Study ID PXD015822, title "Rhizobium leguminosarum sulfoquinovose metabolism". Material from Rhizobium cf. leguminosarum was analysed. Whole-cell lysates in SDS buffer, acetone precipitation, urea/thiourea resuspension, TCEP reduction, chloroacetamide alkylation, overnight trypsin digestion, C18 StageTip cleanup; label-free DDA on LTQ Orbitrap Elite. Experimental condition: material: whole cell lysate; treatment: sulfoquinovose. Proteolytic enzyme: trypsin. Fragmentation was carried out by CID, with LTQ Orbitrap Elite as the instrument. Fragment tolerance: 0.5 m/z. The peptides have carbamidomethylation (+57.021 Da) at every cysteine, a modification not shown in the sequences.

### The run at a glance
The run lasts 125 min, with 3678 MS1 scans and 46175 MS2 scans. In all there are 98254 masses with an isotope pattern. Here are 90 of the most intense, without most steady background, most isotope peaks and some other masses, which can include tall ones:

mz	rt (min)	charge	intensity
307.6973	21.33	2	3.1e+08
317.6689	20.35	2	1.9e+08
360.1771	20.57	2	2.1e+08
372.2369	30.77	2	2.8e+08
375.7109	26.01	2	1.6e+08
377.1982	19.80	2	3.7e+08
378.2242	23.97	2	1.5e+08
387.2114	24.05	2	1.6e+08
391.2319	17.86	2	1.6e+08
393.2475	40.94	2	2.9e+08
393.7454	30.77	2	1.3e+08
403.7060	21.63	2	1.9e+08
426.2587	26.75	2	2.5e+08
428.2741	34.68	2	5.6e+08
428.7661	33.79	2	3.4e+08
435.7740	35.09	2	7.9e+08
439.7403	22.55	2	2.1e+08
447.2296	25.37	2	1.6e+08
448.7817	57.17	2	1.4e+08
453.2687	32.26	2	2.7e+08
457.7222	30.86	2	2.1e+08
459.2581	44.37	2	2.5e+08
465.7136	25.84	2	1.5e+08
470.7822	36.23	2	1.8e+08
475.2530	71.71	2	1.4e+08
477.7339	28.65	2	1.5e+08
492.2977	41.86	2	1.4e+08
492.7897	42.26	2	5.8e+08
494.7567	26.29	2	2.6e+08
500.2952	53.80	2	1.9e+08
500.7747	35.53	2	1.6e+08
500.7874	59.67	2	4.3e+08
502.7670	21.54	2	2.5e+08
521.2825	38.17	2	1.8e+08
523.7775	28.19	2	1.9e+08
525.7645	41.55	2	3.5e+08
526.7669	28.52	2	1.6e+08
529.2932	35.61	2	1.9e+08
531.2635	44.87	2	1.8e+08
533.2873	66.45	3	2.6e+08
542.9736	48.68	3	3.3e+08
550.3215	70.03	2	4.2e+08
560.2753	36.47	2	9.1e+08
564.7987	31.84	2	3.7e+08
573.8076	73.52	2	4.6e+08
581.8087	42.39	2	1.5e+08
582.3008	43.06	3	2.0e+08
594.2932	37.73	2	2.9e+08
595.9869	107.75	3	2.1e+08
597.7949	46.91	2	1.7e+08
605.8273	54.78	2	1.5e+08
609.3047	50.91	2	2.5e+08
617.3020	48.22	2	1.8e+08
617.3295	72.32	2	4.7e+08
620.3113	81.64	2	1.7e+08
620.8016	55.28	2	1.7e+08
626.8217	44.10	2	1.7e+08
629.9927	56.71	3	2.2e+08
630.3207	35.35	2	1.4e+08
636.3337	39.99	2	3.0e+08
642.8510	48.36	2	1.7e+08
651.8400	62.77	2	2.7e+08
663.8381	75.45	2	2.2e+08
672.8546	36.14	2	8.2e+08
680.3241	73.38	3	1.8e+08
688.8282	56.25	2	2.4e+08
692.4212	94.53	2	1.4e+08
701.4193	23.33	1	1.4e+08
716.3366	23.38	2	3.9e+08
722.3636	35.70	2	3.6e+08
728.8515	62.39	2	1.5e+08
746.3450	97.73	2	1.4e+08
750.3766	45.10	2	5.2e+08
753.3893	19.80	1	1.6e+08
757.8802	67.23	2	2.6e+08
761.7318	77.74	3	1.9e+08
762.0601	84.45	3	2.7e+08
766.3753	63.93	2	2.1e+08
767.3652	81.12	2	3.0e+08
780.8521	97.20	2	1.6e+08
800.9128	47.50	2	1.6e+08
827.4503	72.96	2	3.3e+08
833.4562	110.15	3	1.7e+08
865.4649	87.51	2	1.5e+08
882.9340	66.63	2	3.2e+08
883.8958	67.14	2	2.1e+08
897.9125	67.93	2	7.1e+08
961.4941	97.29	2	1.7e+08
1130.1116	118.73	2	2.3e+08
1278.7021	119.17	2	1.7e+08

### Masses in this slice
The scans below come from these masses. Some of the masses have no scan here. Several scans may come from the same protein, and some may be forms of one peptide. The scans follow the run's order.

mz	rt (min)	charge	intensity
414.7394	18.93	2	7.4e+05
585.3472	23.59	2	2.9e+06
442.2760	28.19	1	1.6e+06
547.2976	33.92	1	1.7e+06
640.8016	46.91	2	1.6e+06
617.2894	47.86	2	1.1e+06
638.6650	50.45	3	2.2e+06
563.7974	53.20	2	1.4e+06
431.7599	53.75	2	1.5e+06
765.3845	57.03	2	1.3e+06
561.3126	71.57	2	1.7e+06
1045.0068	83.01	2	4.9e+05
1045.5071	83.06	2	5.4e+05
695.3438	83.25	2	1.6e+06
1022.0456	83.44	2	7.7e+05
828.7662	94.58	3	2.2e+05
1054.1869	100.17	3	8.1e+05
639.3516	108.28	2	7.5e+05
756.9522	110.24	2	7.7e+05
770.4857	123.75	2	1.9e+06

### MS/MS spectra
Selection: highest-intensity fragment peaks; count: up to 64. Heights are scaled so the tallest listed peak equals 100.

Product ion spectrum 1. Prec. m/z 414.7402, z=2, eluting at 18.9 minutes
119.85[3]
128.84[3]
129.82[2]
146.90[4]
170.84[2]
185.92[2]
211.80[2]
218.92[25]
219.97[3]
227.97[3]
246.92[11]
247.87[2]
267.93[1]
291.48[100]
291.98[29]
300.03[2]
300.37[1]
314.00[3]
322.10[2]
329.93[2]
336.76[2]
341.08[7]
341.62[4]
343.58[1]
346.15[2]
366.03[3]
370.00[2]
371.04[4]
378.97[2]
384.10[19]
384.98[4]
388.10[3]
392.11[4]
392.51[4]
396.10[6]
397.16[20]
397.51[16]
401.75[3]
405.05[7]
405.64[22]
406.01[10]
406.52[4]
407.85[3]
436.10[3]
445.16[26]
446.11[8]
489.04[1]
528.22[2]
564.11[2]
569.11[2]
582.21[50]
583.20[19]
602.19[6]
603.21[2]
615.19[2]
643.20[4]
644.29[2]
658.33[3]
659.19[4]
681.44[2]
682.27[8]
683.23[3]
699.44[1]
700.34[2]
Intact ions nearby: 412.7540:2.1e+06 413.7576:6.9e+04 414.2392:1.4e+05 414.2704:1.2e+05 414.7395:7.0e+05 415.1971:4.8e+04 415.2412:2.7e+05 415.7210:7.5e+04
Hits:
  FVHGQIK (confidence 90%)
Protein: Probable sugar-binding periplasmic protein (A4U53_14055, A0A179BYJ2, Rhizobium leguminosarum)
Annotated peaks:
y_1 +K	146.90
y_3 +QI	388.10
y_4 +G	445.16
y_5 +H	582.21
y_5 2+	291.48
y_6 2+ +V	341.08
b_2 +FV	246.92
b_3 +H	384.10
b_6 +GQI	682.27
y_3-NH3	371.04
b_3-H2O	366.03
a_2	218.92
p-H2O 2+	405.64
b_3 13C	384.98
y_4 13C	446.11
y_5 13C	583.20
b_6 13C	683.23

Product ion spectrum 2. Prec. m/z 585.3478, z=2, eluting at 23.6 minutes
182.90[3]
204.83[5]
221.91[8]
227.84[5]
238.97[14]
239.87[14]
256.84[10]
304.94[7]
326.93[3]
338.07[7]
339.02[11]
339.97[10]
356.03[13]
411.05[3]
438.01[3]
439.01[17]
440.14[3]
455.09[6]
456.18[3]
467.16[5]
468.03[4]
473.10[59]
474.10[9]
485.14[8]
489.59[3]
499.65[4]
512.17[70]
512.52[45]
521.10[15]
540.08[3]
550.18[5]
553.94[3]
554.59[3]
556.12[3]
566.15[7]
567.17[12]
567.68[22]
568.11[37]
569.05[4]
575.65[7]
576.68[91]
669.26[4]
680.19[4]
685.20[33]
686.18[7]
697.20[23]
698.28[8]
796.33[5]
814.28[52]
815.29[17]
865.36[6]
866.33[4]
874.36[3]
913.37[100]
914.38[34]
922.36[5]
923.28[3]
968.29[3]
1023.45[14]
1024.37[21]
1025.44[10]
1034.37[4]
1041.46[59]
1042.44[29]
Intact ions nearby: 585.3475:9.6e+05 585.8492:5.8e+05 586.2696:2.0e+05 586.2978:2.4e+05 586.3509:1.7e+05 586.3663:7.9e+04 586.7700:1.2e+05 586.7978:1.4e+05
Hits: none found

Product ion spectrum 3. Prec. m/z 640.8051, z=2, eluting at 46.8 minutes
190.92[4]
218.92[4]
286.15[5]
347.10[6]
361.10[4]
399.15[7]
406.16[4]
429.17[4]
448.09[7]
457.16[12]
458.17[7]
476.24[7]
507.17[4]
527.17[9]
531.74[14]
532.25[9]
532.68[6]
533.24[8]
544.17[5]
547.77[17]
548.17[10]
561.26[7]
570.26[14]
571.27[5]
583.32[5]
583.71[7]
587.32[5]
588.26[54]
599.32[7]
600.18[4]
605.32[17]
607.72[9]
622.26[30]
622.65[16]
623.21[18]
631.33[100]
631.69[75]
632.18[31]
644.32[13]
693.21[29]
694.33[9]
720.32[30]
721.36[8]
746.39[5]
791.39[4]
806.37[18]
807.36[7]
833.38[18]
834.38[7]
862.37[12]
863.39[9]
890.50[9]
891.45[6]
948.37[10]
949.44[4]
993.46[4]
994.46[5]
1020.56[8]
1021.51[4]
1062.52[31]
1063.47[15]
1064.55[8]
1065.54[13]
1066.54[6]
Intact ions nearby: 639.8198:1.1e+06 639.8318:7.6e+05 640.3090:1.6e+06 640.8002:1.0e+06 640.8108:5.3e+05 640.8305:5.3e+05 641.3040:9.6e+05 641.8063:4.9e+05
Hits:
  AFNDLDEESLK (confidence 99%)
Protein: Probable sugar-binding periplasmic protein (A4U53_14055, A0A179BYJ2, Rhizobium leguminosarum)
Annotated peaks:
y_3 +SLK	347.10
y_4 +E	476.24
y_5 +E	605.32
y_6 +D	720.32
y_7 +L	833.38
y_8 +D	948.37
y_9 +N	1062.52
y_9 2+	531.74
b_4	448.09
b_5 +L	561.26
y_5-H2O	587.32
y_5-NH3	588.26
b_5-NH3	544.17
a_9	993.46
p-H2O 2+	631.33
y_6 13C	721.36
y_7 13C	834.38
y_8 13C	949.44
y_9 13C	1063.47

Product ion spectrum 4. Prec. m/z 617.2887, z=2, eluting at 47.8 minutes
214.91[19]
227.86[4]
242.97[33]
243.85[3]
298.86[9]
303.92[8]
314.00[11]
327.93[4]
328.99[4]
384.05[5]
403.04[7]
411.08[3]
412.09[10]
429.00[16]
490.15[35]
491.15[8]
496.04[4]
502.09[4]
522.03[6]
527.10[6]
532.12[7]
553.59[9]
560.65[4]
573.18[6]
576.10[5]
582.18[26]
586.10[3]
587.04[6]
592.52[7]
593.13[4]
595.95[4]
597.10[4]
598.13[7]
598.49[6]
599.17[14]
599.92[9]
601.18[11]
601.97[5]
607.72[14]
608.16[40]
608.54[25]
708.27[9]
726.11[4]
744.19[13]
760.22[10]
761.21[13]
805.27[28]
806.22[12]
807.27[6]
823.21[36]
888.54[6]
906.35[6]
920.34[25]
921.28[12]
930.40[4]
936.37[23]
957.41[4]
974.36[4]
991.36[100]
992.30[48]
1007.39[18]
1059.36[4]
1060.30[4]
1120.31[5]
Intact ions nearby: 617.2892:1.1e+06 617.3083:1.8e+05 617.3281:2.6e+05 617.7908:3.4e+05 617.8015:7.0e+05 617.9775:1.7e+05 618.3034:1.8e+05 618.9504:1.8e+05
Hits:
  LEADWESVER (confidence 99%)
Protein: LON peptidase substrate-binding domain-containing protein (HLI17_05995, A0A7Y2R248, Rhizobium laguerreae)
Annotated peaks:
y_2 +ER	303.92
y_4 +SV	490.15
y_6 +WE	805.27
y_7 +D	920.34
y_8 +A	991.36
y_9 +E	1120.31
y_9 2+	560.65
b_2 +LE	242.97
b_3 +A	314.00
b_4 +D	429.00
b_6 +WE	744.19
b_8 +SV	930.40
b_9 +E	1059.36
y_5-H2O	601.18
y_8-NH3	974.36
b_4-H2O	411.08
b_4-NH3	412.09
b_5-H2O	597.10
b_6-H2O	726.11
a_2	214.91
p-H2O 2+	608.16
y_4 13C	491.15
y_6 13C	806.22
y_7 13C	921.28
y_8 13C	992.30

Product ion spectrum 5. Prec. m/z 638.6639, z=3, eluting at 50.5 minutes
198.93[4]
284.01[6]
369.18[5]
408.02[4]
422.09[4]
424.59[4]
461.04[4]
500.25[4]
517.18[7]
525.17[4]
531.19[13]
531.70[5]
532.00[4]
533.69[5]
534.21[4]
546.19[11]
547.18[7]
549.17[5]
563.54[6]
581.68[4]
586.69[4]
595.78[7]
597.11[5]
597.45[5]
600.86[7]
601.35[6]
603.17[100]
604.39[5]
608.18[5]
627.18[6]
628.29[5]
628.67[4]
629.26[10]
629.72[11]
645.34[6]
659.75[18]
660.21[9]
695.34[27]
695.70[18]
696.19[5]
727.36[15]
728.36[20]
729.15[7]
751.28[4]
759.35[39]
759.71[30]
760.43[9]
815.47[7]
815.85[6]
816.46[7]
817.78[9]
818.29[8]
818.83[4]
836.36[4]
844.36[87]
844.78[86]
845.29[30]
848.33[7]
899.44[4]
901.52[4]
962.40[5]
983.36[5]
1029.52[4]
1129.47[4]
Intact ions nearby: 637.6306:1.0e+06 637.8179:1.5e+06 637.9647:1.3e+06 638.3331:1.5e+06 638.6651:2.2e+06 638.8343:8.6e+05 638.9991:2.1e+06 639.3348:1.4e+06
Hits:
  LLGLQAQEGRPEGFGEGR (confidence 99%)
Protein: Uncharacterized protein (A4U53_12175, A0A179BYZ0, Rhizobium leguminosarum)
Annotated peaks:
y_7	751.28
y_8 +P	848.33
y_10 2+ +GR	531.19
y_11 2+ +E	595.78
y_12 2+ +Q	659.75
y_13 2+ +A	695.34
y_14 2+ +Q	759.35
y_16 2+ +GL	844.36

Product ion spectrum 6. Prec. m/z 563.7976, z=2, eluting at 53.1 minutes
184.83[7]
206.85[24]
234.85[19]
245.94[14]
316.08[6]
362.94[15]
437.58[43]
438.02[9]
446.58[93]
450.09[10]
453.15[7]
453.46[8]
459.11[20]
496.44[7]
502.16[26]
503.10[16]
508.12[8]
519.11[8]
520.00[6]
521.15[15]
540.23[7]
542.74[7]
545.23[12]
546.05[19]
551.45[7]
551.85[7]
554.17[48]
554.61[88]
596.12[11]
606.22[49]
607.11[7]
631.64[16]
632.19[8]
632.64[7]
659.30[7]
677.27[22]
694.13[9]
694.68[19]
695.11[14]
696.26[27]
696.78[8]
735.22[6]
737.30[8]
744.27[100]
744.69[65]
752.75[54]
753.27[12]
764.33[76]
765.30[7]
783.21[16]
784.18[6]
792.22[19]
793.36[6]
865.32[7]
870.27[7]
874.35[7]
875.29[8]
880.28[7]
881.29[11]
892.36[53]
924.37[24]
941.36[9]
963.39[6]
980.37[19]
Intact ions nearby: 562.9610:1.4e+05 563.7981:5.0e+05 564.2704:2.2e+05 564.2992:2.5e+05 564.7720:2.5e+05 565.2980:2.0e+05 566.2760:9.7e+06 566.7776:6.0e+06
Hits:
  SFQSAFNVVK (confidence 99%)
Protein: Probable sugar-binding periplasmic protein (A4U53_14055, A0A179BYJ2, Rhizobium leguminosarum)
Annotated peaks:
y_2 +VK	245.94
y_4 +NV	459.11
y_5 +F	606.22
y_6 +A	677.27
y_7 +S	764.33
y_8 +Q	892.36
y_8 2+	446.58
b_2 +SF	234.85
b_3 +Q	362.94
b_4 +S	450.09
b_5 +A	521.15
b_8 +FNV	881.29
b_9 +V	980.37
y_6-H2O	659.30
y_8-H2O	874.35
y_8-NH3	875.29
b_9-NH3	963.39
a_2	206.85
p-H2O 2+	554.61
y_5 13C	607.11

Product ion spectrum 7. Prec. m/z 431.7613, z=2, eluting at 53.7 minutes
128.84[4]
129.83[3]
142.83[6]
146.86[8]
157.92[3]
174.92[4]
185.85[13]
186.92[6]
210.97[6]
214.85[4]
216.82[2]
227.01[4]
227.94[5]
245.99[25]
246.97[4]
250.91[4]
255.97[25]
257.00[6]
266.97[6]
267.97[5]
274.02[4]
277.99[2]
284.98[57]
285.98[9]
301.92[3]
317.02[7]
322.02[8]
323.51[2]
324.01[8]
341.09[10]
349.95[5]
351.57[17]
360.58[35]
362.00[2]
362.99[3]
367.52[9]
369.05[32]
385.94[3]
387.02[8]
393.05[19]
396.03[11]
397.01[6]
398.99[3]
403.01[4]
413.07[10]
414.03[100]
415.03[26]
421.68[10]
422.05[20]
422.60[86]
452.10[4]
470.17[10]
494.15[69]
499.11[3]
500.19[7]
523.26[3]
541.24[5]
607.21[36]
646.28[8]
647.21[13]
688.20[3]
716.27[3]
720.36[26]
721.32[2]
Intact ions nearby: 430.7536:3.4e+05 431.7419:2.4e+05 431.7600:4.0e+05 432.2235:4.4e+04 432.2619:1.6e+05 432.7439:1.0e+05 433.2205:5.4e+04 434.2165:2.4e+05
Hits:
  AALLTAFR (confidence 99%)
Protein: LON peptidase substrate-binding domain-containing protein (HLI17_05995, A0A7Y2R248, Rhizobium laguerreae)
Annotated peaks:
y_1 +R	174.92
y_2 +F	322.02
y_3 +A	393.05
y_4 +T	494.15
y_5 +L	607.21
y_6 +L	720.36
y_6 2+	360.58
y_7 2+ +A	396.03
b_3 +AAL	255.97
b_4 +L	369.05
b_5 +T	470.17
b_6 +A	541.24
b_7 +F	688.20
y_1-NH3	157.92
b_5-H2O	452.10
b_6-H2O	523.26
a_3	227.94
a_4	341.09
p-H2O 2+	422.60
y_6 13C	721.32

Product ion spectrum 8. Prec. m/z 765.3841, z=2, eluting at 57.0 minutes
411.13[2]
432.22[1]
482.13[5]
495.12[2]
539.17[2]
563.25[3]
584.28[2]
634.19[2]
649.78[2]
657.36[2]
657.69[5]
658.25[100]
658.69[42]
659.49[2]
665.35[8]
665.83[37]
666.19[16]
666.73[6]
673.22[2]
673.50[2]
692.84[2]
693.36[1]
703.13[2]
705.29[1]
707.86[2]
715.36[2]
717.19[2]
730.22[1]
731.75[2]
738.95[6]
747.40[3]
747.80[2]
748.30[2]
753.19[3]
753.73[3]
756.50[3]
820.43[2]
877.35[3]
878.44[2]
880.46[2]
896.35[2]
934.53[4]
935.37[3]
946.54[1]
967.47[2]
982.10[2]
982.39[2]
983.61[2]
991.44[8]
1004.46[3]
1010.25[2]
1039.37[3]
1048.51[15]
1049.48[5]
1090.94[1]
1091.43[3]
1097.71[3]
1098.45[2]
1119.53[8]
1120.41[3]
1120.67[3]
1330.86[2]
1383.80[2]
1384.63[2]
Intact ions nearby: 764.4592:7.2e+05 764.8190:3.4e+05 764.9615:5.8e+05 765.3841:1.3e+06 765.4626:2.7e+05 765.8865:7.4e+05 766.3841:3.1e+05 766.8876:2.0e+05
Hits:
  DVPVAGGGGDAAMTALK (confidence 99%)
Protein: Probable sugar-binding periplasmic protein (A4U53_14055, A0A179BYJ2, Rhizobium leguminosarum)
Annotated peaks:
y_4	432.22
y_5 +M	563.25
y_9	877.35
y_10 +G	934.53
y_11 +G	991.44
y_12 +G	1048.51
y_13 +A	1119.53
y_15 2+ +PV	658.25
y_16 2+ +V	707.86
b_5	482.13
b_11	896.35
b_13 +AM	1098.45
p-H2O 2+	756.50
y_10 13C	935.37
y_12 13C	1049.48
y_13 13C	1120.41

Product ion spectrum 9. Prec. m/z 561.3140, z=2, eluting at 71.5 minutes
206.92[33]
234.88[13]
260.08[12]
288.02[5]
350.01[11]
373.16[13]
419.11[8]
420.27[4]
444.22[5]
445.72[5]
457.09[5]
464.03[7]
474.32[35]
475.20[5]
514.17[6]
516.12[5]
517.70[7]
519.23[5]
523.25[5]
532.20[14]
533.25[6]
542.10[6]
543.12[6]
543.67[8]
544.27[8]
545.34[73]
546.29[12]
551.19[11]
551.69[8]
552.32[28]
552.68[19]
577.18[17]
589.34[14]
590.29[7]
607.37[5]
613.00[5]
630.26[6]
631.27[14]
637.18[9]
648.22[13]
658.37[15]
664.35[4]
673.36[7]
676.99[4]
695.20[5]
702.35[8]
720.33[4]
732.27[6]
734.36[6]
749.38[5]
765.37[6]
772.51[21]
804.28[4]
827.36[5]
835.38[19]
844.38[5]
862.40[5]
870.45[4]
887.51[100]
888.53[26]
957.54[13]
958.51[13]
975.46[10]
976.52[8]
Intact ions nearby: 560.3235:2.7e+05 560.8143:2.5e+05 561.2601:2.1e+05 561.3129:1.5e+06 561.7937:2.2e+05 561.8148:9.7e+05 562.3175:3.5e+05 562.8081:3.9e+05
Hits:
  SFDNLATIIK (confidence 99%)
Protein: Probable sugar-binding periplasmic protein (A4U53_14055, A0A179BYJ2, Rhizobium leguminosarum)
Annotated peaks:
y_2 +IK	260.08
y_3 +I	373.16
y_4 +T	474.32
y_5 +A	545.34
y_6 +L	658.37
y_7 +N	772.51
y_8 +D	887.51
y_8 2+	444.22
y_9 2+ +F	517.70
b_3 +SFD	350.01
b_4 +N	464.03
b_5 +L	577.18
b_6 +A	648.22
b_7 +T	749.38
b_8 +I	862.40
b_9 +I	975.46
y_8-NH3	870.45
b_6-H2O	630.26
b_6-NH3	631.27
b_7-NH3	732.27
b_8-H2O	844.38
a_2	206.92
p-H2O 2+	552.32
y_4 13C	475.20
y_5 13C	546.29
y_8 13C	888.53
b_9 13C	976.52

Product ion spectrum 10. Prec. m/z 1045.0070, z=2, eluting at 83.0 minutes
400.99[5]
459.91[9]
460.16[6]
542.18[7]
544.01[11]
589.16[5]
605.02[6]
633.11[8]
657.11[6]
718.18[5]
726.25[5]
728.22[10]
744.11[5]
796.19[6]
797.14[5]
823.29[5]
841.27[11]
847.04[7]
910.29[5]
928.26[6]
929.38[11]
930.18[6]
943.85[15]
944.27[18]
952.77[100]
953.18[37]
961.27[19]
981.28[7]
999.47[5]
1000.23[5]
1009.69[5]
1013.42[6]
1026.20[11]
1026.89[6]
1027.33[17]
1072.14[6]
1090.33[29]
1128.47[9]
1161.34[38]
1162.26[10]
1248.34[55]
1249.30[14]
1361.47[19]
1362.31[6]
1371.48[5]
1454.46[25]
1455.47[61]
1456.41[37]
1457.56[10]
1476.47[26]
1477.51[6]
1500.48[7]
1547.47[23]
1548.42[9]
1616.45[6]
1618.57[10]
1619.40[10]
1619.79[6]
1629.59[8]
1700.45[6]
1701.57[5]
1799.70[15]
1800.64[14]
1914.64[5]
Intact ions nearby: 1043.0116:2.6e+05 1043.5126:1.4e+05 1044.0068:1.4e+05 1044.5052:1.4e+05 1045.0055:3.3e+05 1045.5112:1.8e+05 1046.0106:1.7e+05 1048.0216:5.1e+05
Hits:
  IAPFIADLSAENEEEAVDR (confidence 99%)
Protein: LON peptidase substrate-binding domain-containing protein (HLI17_05995, A0A7Y2R248, Rhizobium laguerreae)
Annotated peaks:
y_4	459.91
y_5 +E	589.16
y_6 +E	718.18
y_8 +NE	961.27
y_9 +E	1090.33
y_10 +A	1161.34
y_11 +S	1248.34
y_12 +L	1361.47
y_13 +D	1476.47
y_14 +A	1547.47
y_17 2+ +PFI	952.77
b_5	542.18
b_7 +AD	728.22
b_8 +L	841.27
b_9 +S	928.26
b_10 +A	999.47
b_11 +E	1128.47
b_13 +NE	1371.48
b_14 +E	1500.48
b_15 +E	1629.59
b_17 +AV	1799.70
b_18 +D	1914.64
y_8-NH3	944.27
y_17-H2O 2+	943.85
b_8-H2O	823.29
b_9-H2O	910.29
b_10-H2O	981.28
a_4	400.99
y_10 13C	1162.26
y_11 13C	1249.30
y_12 13C	1362.31
y_13 13C	1477.51
y_14 13C	1548.42
b_17 13C	1800.64

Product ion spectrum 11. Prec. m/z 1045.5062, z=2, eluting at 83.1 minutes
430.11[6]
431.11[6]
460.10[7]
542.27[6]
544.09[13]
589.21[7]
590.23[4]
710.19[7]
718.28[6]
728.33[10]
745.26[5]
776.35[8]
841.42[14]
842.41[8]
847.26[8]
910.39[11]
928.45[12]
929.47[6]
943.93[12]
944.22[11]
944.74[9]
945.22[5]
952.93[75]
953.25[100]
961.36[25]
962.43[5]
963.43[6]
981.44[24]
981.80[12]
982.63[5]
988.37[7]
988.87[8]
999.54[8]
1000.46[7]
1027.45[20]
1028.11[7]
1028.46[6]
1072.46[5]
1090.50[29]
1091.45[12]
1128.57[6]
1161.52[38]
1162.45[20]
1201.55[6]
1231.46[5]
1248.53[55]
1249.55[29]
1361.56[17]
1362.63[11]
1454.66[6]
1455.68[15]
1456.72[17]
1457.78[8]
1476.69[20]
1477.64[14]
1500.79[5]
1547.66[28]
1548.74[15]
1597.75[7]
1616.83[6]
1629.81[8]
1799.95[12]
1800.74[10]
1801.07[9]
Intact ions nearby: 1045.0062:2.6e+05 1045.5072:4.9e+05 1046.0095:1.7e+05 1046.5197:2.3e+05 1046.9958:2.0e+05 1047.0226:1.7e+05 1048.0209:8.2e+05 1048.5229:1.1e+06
Hits:
  IAPFIADLSAENEEEAVDR with an M+1 precursor (confidence 99%)
Protein: LON peptidase substrate-binding domain-containing protein (HLI17_05995, A0A7Y2R248, Rhizobium laguerreae)
Annotated peaks:
y_4	460.10
y_5 +E	589.21
y_6 +E	718.28
y_7 +E	847.26
y_8 +N	961.36
y_9 +E	1090.50
y_10 +A	1161.52
y_11 +S	1248.53
y_12 +L	1361.56
y_13 +D	1476.69
y_14 +A	1547.66
y_17 2+ +PFI	953.25
y_18 2+ +A	988.37
b_5	542.27
b_7 +AD	728.33
b_8 +L	841.42
b_9 +S	928.45
b_10 +A	999.54
b_11 +E	1128.57
b_14 +NEE	1500.79
b_15 +E	1629.81
b_17 +AV	1799.95
y_9-H2O	1072.46
y_11-NH3	1231.46
y_17-H2O 2+	943.93
b_7-H2O	710.19
b_9-H2O	910.39
b_10-H2O	981.44
b_8 13C	842.41
b_9 13C	929.47
y_8 13C	962.43
y_9 13C	1091.45
y_10 13C	1162.45
y_11 13C	1249.55
y_12 13C	1362.63
y_13 13C	1477.64
y_14 13C	1548.74

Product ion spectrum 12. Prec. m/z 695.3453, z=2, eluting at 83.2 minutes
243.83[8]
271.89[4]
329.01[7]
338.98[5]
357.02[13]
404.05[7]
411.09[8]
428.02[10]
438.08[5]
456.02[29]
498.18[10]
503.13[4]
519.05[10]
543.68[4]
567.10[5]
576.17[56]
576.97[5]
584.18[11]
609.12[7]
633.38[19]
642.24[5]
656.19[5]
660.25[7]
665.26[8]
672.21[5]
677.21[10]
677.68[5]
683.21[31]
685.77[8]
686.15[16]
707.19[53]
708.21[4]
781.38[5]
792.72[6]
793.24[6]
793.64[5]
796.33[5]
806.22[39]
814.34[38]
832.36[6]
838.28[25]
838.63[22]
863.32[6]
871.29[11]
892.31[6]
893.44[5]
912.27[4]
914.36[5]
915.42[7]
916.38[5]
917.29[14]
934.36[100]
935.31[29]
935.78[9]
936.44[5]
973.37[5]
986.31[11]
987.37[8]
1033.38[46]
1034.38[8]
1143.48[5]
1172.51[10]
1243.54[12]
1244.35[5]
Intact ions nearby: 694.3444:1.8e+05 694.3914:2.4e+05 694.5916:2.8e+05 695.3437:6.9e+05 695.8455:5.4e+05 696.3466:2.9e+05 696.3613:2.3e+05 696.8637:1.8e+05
Hits:
  GDALVQVMGDWAK (confidence 99%)
Protein: Probable sugar-binding periplasmic protein (A4U53_14055, A0A179BYJ2, Rhizobium leguminosarum)
Annotated peaks:
y_3 +WAK	404.05
y_4 +D	519.05
y_5 +G	576.17
y_6 +M	707.19
y_7 +V	806.22
y_8 +Q	934.36
y_9 +V	1033.38
b_3 +GDA	243.83
b_4 +L	357.02
b_5 +V	456.02
b_6 +Q	584.18
b_7 +V	683.21
b_8 +M	814.34
b_9 +G	871.29
b_10 +D	986.31
b_11 +W	1172.51
b_12 +A	1243.54
y_8-NH3	917.29
b_4-H2O	338.98
b_5-H2O	438.08
b_6-NH3	567.10
b_7-H2O	665.26
b_8-H2O	796.33
a_4	329.01
a_5	428.02
p-H2O 2+	686.15
y_6 13C	708.21
y_8 13C	935.31
b_10 13C	987.37
y_9 13C	1034.38
b_12 13C	1244.35

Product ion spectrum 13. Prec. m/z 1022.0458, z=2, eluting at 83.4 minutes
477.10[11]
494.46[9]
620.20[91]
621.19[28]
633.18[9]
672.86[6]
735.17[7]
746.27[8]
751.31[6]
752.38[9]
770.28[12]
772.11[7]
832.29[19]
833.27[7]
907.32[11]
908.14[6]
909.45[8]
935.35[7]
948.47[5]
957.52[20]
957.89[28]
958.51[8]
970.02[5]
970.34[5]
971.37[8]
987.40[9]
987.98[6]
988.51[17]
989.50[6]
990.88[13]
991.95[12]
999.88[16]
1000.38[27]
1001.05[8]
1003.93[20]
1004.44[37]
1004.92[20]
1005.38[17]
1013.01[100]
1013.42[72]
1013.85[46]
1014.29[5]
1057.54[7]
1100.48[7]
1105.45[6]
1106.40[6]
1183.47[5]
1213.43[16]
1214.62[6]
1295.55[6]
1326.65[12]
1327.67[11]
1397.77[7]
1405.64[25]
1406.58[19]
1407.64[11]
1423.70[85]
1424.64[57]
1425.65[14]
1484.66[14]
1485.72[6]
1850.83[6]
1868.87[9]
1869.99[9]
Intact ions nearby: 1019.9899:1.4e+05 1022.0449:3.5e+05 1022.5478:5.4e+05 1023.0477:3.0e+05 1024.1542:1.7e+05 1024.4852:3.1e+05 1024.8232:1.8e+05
Hits: unidentified

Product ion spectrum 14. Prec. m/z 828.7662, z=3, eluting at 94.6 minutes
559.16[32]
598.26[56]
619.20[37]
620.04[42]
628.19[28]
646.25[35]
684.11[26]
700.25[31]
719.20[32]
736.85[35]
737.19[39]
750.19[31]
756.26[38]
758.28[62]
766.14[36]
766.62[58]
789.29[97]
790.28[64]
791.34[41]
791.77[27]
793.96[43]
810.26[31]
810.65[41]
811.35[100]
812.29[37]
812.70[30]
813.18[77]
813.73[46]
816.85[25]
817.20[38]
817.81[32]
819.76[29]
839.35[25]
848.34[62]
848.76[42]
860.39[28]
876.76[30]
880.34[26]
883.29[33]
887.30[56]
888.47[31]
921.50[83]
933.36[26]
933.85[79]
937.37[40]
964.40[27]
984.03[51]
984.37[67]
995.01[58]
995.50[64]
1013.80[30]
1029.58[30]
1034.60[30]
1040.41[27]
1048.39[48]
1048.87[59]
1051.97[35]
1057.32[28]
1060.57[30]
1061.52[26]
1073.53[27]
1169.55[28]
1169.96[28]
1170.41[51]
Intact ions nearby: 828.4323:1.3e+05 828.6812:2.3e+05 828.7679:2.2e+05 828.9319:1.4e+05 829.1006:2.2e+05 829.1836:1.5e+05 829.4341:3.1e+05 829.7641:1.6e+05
Hits: not identified

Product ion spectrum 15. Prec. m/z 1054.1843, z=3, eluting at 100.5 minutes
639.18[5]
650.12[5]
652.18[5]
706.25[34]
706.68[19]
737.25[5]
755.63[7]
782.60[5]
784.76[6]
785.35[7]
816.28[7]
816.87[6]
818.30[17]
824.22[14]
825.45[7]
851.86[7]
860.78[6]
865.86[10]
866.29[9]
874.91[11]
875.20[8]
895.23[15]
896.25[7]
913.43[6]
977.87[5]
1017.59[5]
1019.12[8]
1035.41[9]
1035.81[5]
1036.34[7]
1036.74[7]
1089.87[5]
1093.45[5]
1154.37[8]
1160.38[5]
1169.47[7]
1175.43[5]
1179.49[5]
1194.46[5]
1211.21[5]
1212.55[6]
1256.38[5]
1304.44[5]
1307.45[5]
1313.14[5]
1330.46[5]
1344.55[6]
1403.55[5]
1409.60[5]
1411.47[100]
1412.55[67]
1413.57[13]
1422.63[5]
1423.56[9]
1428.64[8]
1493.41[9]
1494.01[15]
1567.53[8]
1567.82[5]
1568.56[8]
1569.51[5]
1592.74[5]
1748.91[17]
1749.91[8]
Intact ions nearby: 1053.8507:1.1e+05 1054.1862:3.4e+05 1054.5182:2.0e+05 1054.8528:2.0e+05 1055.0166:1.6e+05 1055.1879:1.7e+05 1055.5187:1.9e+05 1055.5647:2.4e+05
Hits: unknown

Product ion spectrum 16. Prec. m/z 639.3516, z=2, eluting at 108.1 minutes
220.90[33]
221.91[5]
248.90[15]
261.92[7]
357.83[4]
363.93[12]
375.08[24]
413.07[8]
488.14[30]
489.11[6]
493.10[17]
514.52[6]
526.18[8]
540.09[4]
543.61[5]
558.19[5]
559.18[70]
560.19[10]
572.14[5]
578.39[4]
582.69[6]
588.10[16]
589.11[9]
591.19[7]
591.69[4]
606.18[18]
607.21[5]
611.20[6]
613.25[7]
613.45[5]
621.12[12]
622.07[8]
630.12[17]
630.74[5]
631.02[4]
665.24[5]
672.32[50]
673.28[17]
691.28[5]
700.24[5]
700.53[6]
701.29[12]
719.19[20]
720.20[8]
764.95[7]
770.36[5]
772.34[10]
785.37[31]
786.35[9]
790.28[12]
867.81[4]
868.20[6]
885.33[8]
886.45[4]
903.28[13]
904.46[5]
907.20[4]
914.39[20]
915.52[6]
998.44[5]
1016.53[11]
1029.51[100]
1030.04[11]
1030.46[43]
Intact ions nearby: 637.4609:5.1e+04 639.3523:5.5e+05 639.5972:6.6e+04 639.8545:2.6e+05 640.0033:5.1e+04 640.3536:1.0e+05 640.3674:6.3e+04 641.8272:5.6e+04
Hits:
  TFDELIALLDK (confidence 95%)
Protein: Probable sugar-binding periplasmic protein (A4U53_14055, A0A179BYJ2, Rhizobium leguminosarum)
Annotated peaks:
y_2 +DK	261.92
y_3 +L	375.08
y_4 +L	488.14
y_5 +A	559.18
y_6 +I	672.32
y_7 +L	785.37
y_8 +E	914.39
y_9 +D	1029.51
b_2 +TF	248.90
b_3 +D	363.93
b_4 +E	493.10
b_5 +L	606.18
b_6 +I	719.19
b_7 +A	790.28
b_8 +L	903.28
b_9 +L	1016.53
b_5-H2O	588.10
b_6-H2O	701.29
b_7-H2O	772.34
b_8-H2O	885.33
b_9-H2O	998.44
a_2	220.90
p-H2O 2+	630.12
y_4 13C	489.11
y_5 13C	560.19
b_5 13C	607.21
y_6 13C	673.28
b_6 13C	720.20
y_7 13C	786.35
b_8-H2O 13C	886.45
b_8 13C	904.46
y_8 13C	915.52

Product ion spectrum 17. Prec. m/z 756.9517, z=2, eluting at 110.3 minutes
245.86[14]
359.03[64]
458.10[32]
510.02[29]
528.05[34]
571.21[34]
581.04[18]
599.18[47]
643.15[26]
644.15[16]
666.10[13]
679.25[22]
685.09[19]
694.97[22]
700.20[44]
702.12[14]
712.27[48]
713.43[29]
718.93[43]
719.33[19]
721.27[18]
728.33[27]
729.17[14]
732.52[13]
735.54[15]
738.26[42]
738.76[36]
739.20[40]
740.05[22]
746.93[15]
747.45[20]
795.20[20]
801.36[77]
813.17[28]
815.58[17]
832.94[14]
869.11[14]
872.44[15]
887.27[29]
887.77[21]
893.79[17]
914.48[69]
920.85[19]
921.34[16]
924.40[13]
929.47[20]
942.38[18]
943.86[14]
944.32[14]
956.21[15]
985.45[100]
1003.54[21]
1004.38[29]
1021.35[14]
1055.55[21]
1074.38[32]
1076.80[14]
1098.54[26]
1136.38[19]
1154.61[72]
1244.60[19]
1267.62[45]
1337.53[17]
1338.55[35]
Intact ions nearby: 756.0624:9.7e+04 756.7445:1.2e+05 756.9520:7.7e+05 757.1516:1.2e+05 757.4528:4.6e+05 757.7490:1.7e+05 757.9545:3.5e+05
Hits:
  AETLIAITEIVLAR (confidence 99%)
Protein: LON peptidase substrate-binding domain-containing protein (HLI17_05995, A0A7Y2R248, Rhizobium laguerreae)
Annotated peaks:
y_2 +AR	245.86
y_3 +L	359.03
y_4 +V	458.10
y_5 +I	571.21
y_6 +E	700.20
y_7 +T	801.36
y_8 +I	914.48
y_9 +A	985.45
y_10 +I	1098.54
y_13 2+ +ETL	721.27
b_5	528.05
b_6 +A	599.18
b_7 +I	712.27
b_8 +T	813.17
b_9 +E	942.38
b_10 +I	1055.55
b_11 +V	1154.61
b_12 +L	1267.62
b_13 +A	1338.55
b_5-H2O	510.02
b_6-H2O	581.04
b_8-H2O	795.20
b_9-H2O	924.40
b_11-H2O	1136.38
b_7 13C	713.43

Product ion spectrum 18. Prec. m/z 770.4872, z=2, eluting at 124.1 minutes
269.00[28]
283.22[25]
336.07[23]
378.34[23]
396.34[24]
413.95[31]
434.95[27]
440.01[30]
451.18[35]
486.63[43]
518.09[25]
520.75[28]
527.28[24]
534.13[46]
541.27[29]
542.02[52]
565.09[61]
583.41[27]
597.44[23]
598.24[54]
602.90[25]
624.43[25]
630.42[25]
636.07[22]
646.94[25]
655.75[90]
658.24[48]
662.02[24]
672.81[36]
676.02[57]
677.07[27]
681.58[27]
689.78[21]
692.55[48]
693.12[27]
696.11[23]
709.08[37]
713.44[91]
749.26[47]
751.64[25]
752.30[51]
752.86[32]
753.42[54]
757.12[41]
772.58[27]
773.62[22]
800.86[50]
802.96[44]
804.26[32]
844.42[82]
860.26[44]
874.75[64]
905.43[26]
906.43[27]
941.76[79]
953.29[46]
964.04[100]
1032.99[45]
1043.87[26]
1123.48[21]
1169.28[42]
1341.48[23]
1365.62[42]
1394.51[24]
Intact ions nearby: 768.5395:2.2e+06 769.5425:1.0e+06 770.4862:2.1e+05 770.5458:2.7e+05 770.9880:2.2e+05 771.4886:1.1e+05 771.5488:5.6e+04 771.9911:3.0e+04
Hits: none found

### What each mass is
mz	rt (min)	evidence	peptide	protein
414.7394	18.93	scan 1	FVHGQIK	Probable sugar-binding periplasmic protein (A0A179BYJ2)
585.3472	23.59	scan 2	unlabelled	-
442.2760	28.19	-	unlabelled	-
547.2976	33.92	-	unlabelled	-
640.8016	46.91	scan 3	AFNDLDEESLK	Probable sugar-binding periplasmic protein (A0A179BYJ2)
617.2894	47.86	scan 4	LEADWESVER	LON peptidase substrate-binding domain-containing protein (A0A7Y2R248)
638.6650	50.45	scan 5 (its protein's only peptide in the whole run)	LLGLQAQEGRPEGFGEGR	Uncharacterized protein (A0A179BYZ0) (rests on one peptide)
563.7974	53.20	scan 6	SFQSAFNVVK	Probable sugar-binding periplasmic protein (A0A179BYJ2)
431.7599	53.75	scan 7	AALLTAFR	LON peptidase substrate-binding domain-containing protein (A0A7Y2R248)
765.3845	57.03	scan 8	DVPVAGGGGDAAMTALK	Probable sugar-binding periplasmic protein (A0A179BYJ2)
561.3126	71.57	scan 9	SFDNLATIIK	Probable sugar-binding periplasmic protein (A0A179BYJ2)
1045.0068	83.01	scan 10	IAPFIADLSAENEEEAVDR	LON peptidase substrate-binding domain-containing protein (A0A7Y2R248)
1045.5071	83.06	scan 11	IAPFIADLSAENEEEAVDR with an M+1 precursor	LON peptidase substrate-binding domain-containing protein (A0A7Y2R248)
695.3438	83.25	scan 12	GDALVQVMGDWAK	Probable sugar-binding periplasmic protein (A0A179BYJ2)
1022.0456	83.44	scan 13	unlabelled	-
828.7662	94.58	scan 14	unlabelled	-
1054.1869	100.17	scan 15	unlabelled	-
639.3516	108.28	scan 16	TFDELIALLDK	Probable sugar-binding periplasmic protein (A0A179BYJ2)
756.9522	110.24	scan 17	AETLIAITEIVLAR	LON peptidase substrate-binding domain-containing protein (A0A7Y2R248)
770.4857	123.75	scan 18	unlabelled	-

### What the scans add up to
- Scans 1, 3, 6, 8, 9, 12 and 16: 7 peptides of Probable sugar-binding periplasmic protein (A4U53_14055, A0A179BYJ2, Rhizobium leguminosarum). These scans cover residues 61-77, 165-175, 213-223, 230-239, 260-272, 329-338 and 397-403 of its 420 residues.
- Scans 4, 7, 10, 11 and 17: 4 peptides of LON peptidase substrate-binding domain-containing protein (HLI17_05995, A0A7Y2R248, Rhizobium laguerreae). These scans cover residues 123-149, 157-166 and 200-213 of its 223 residues.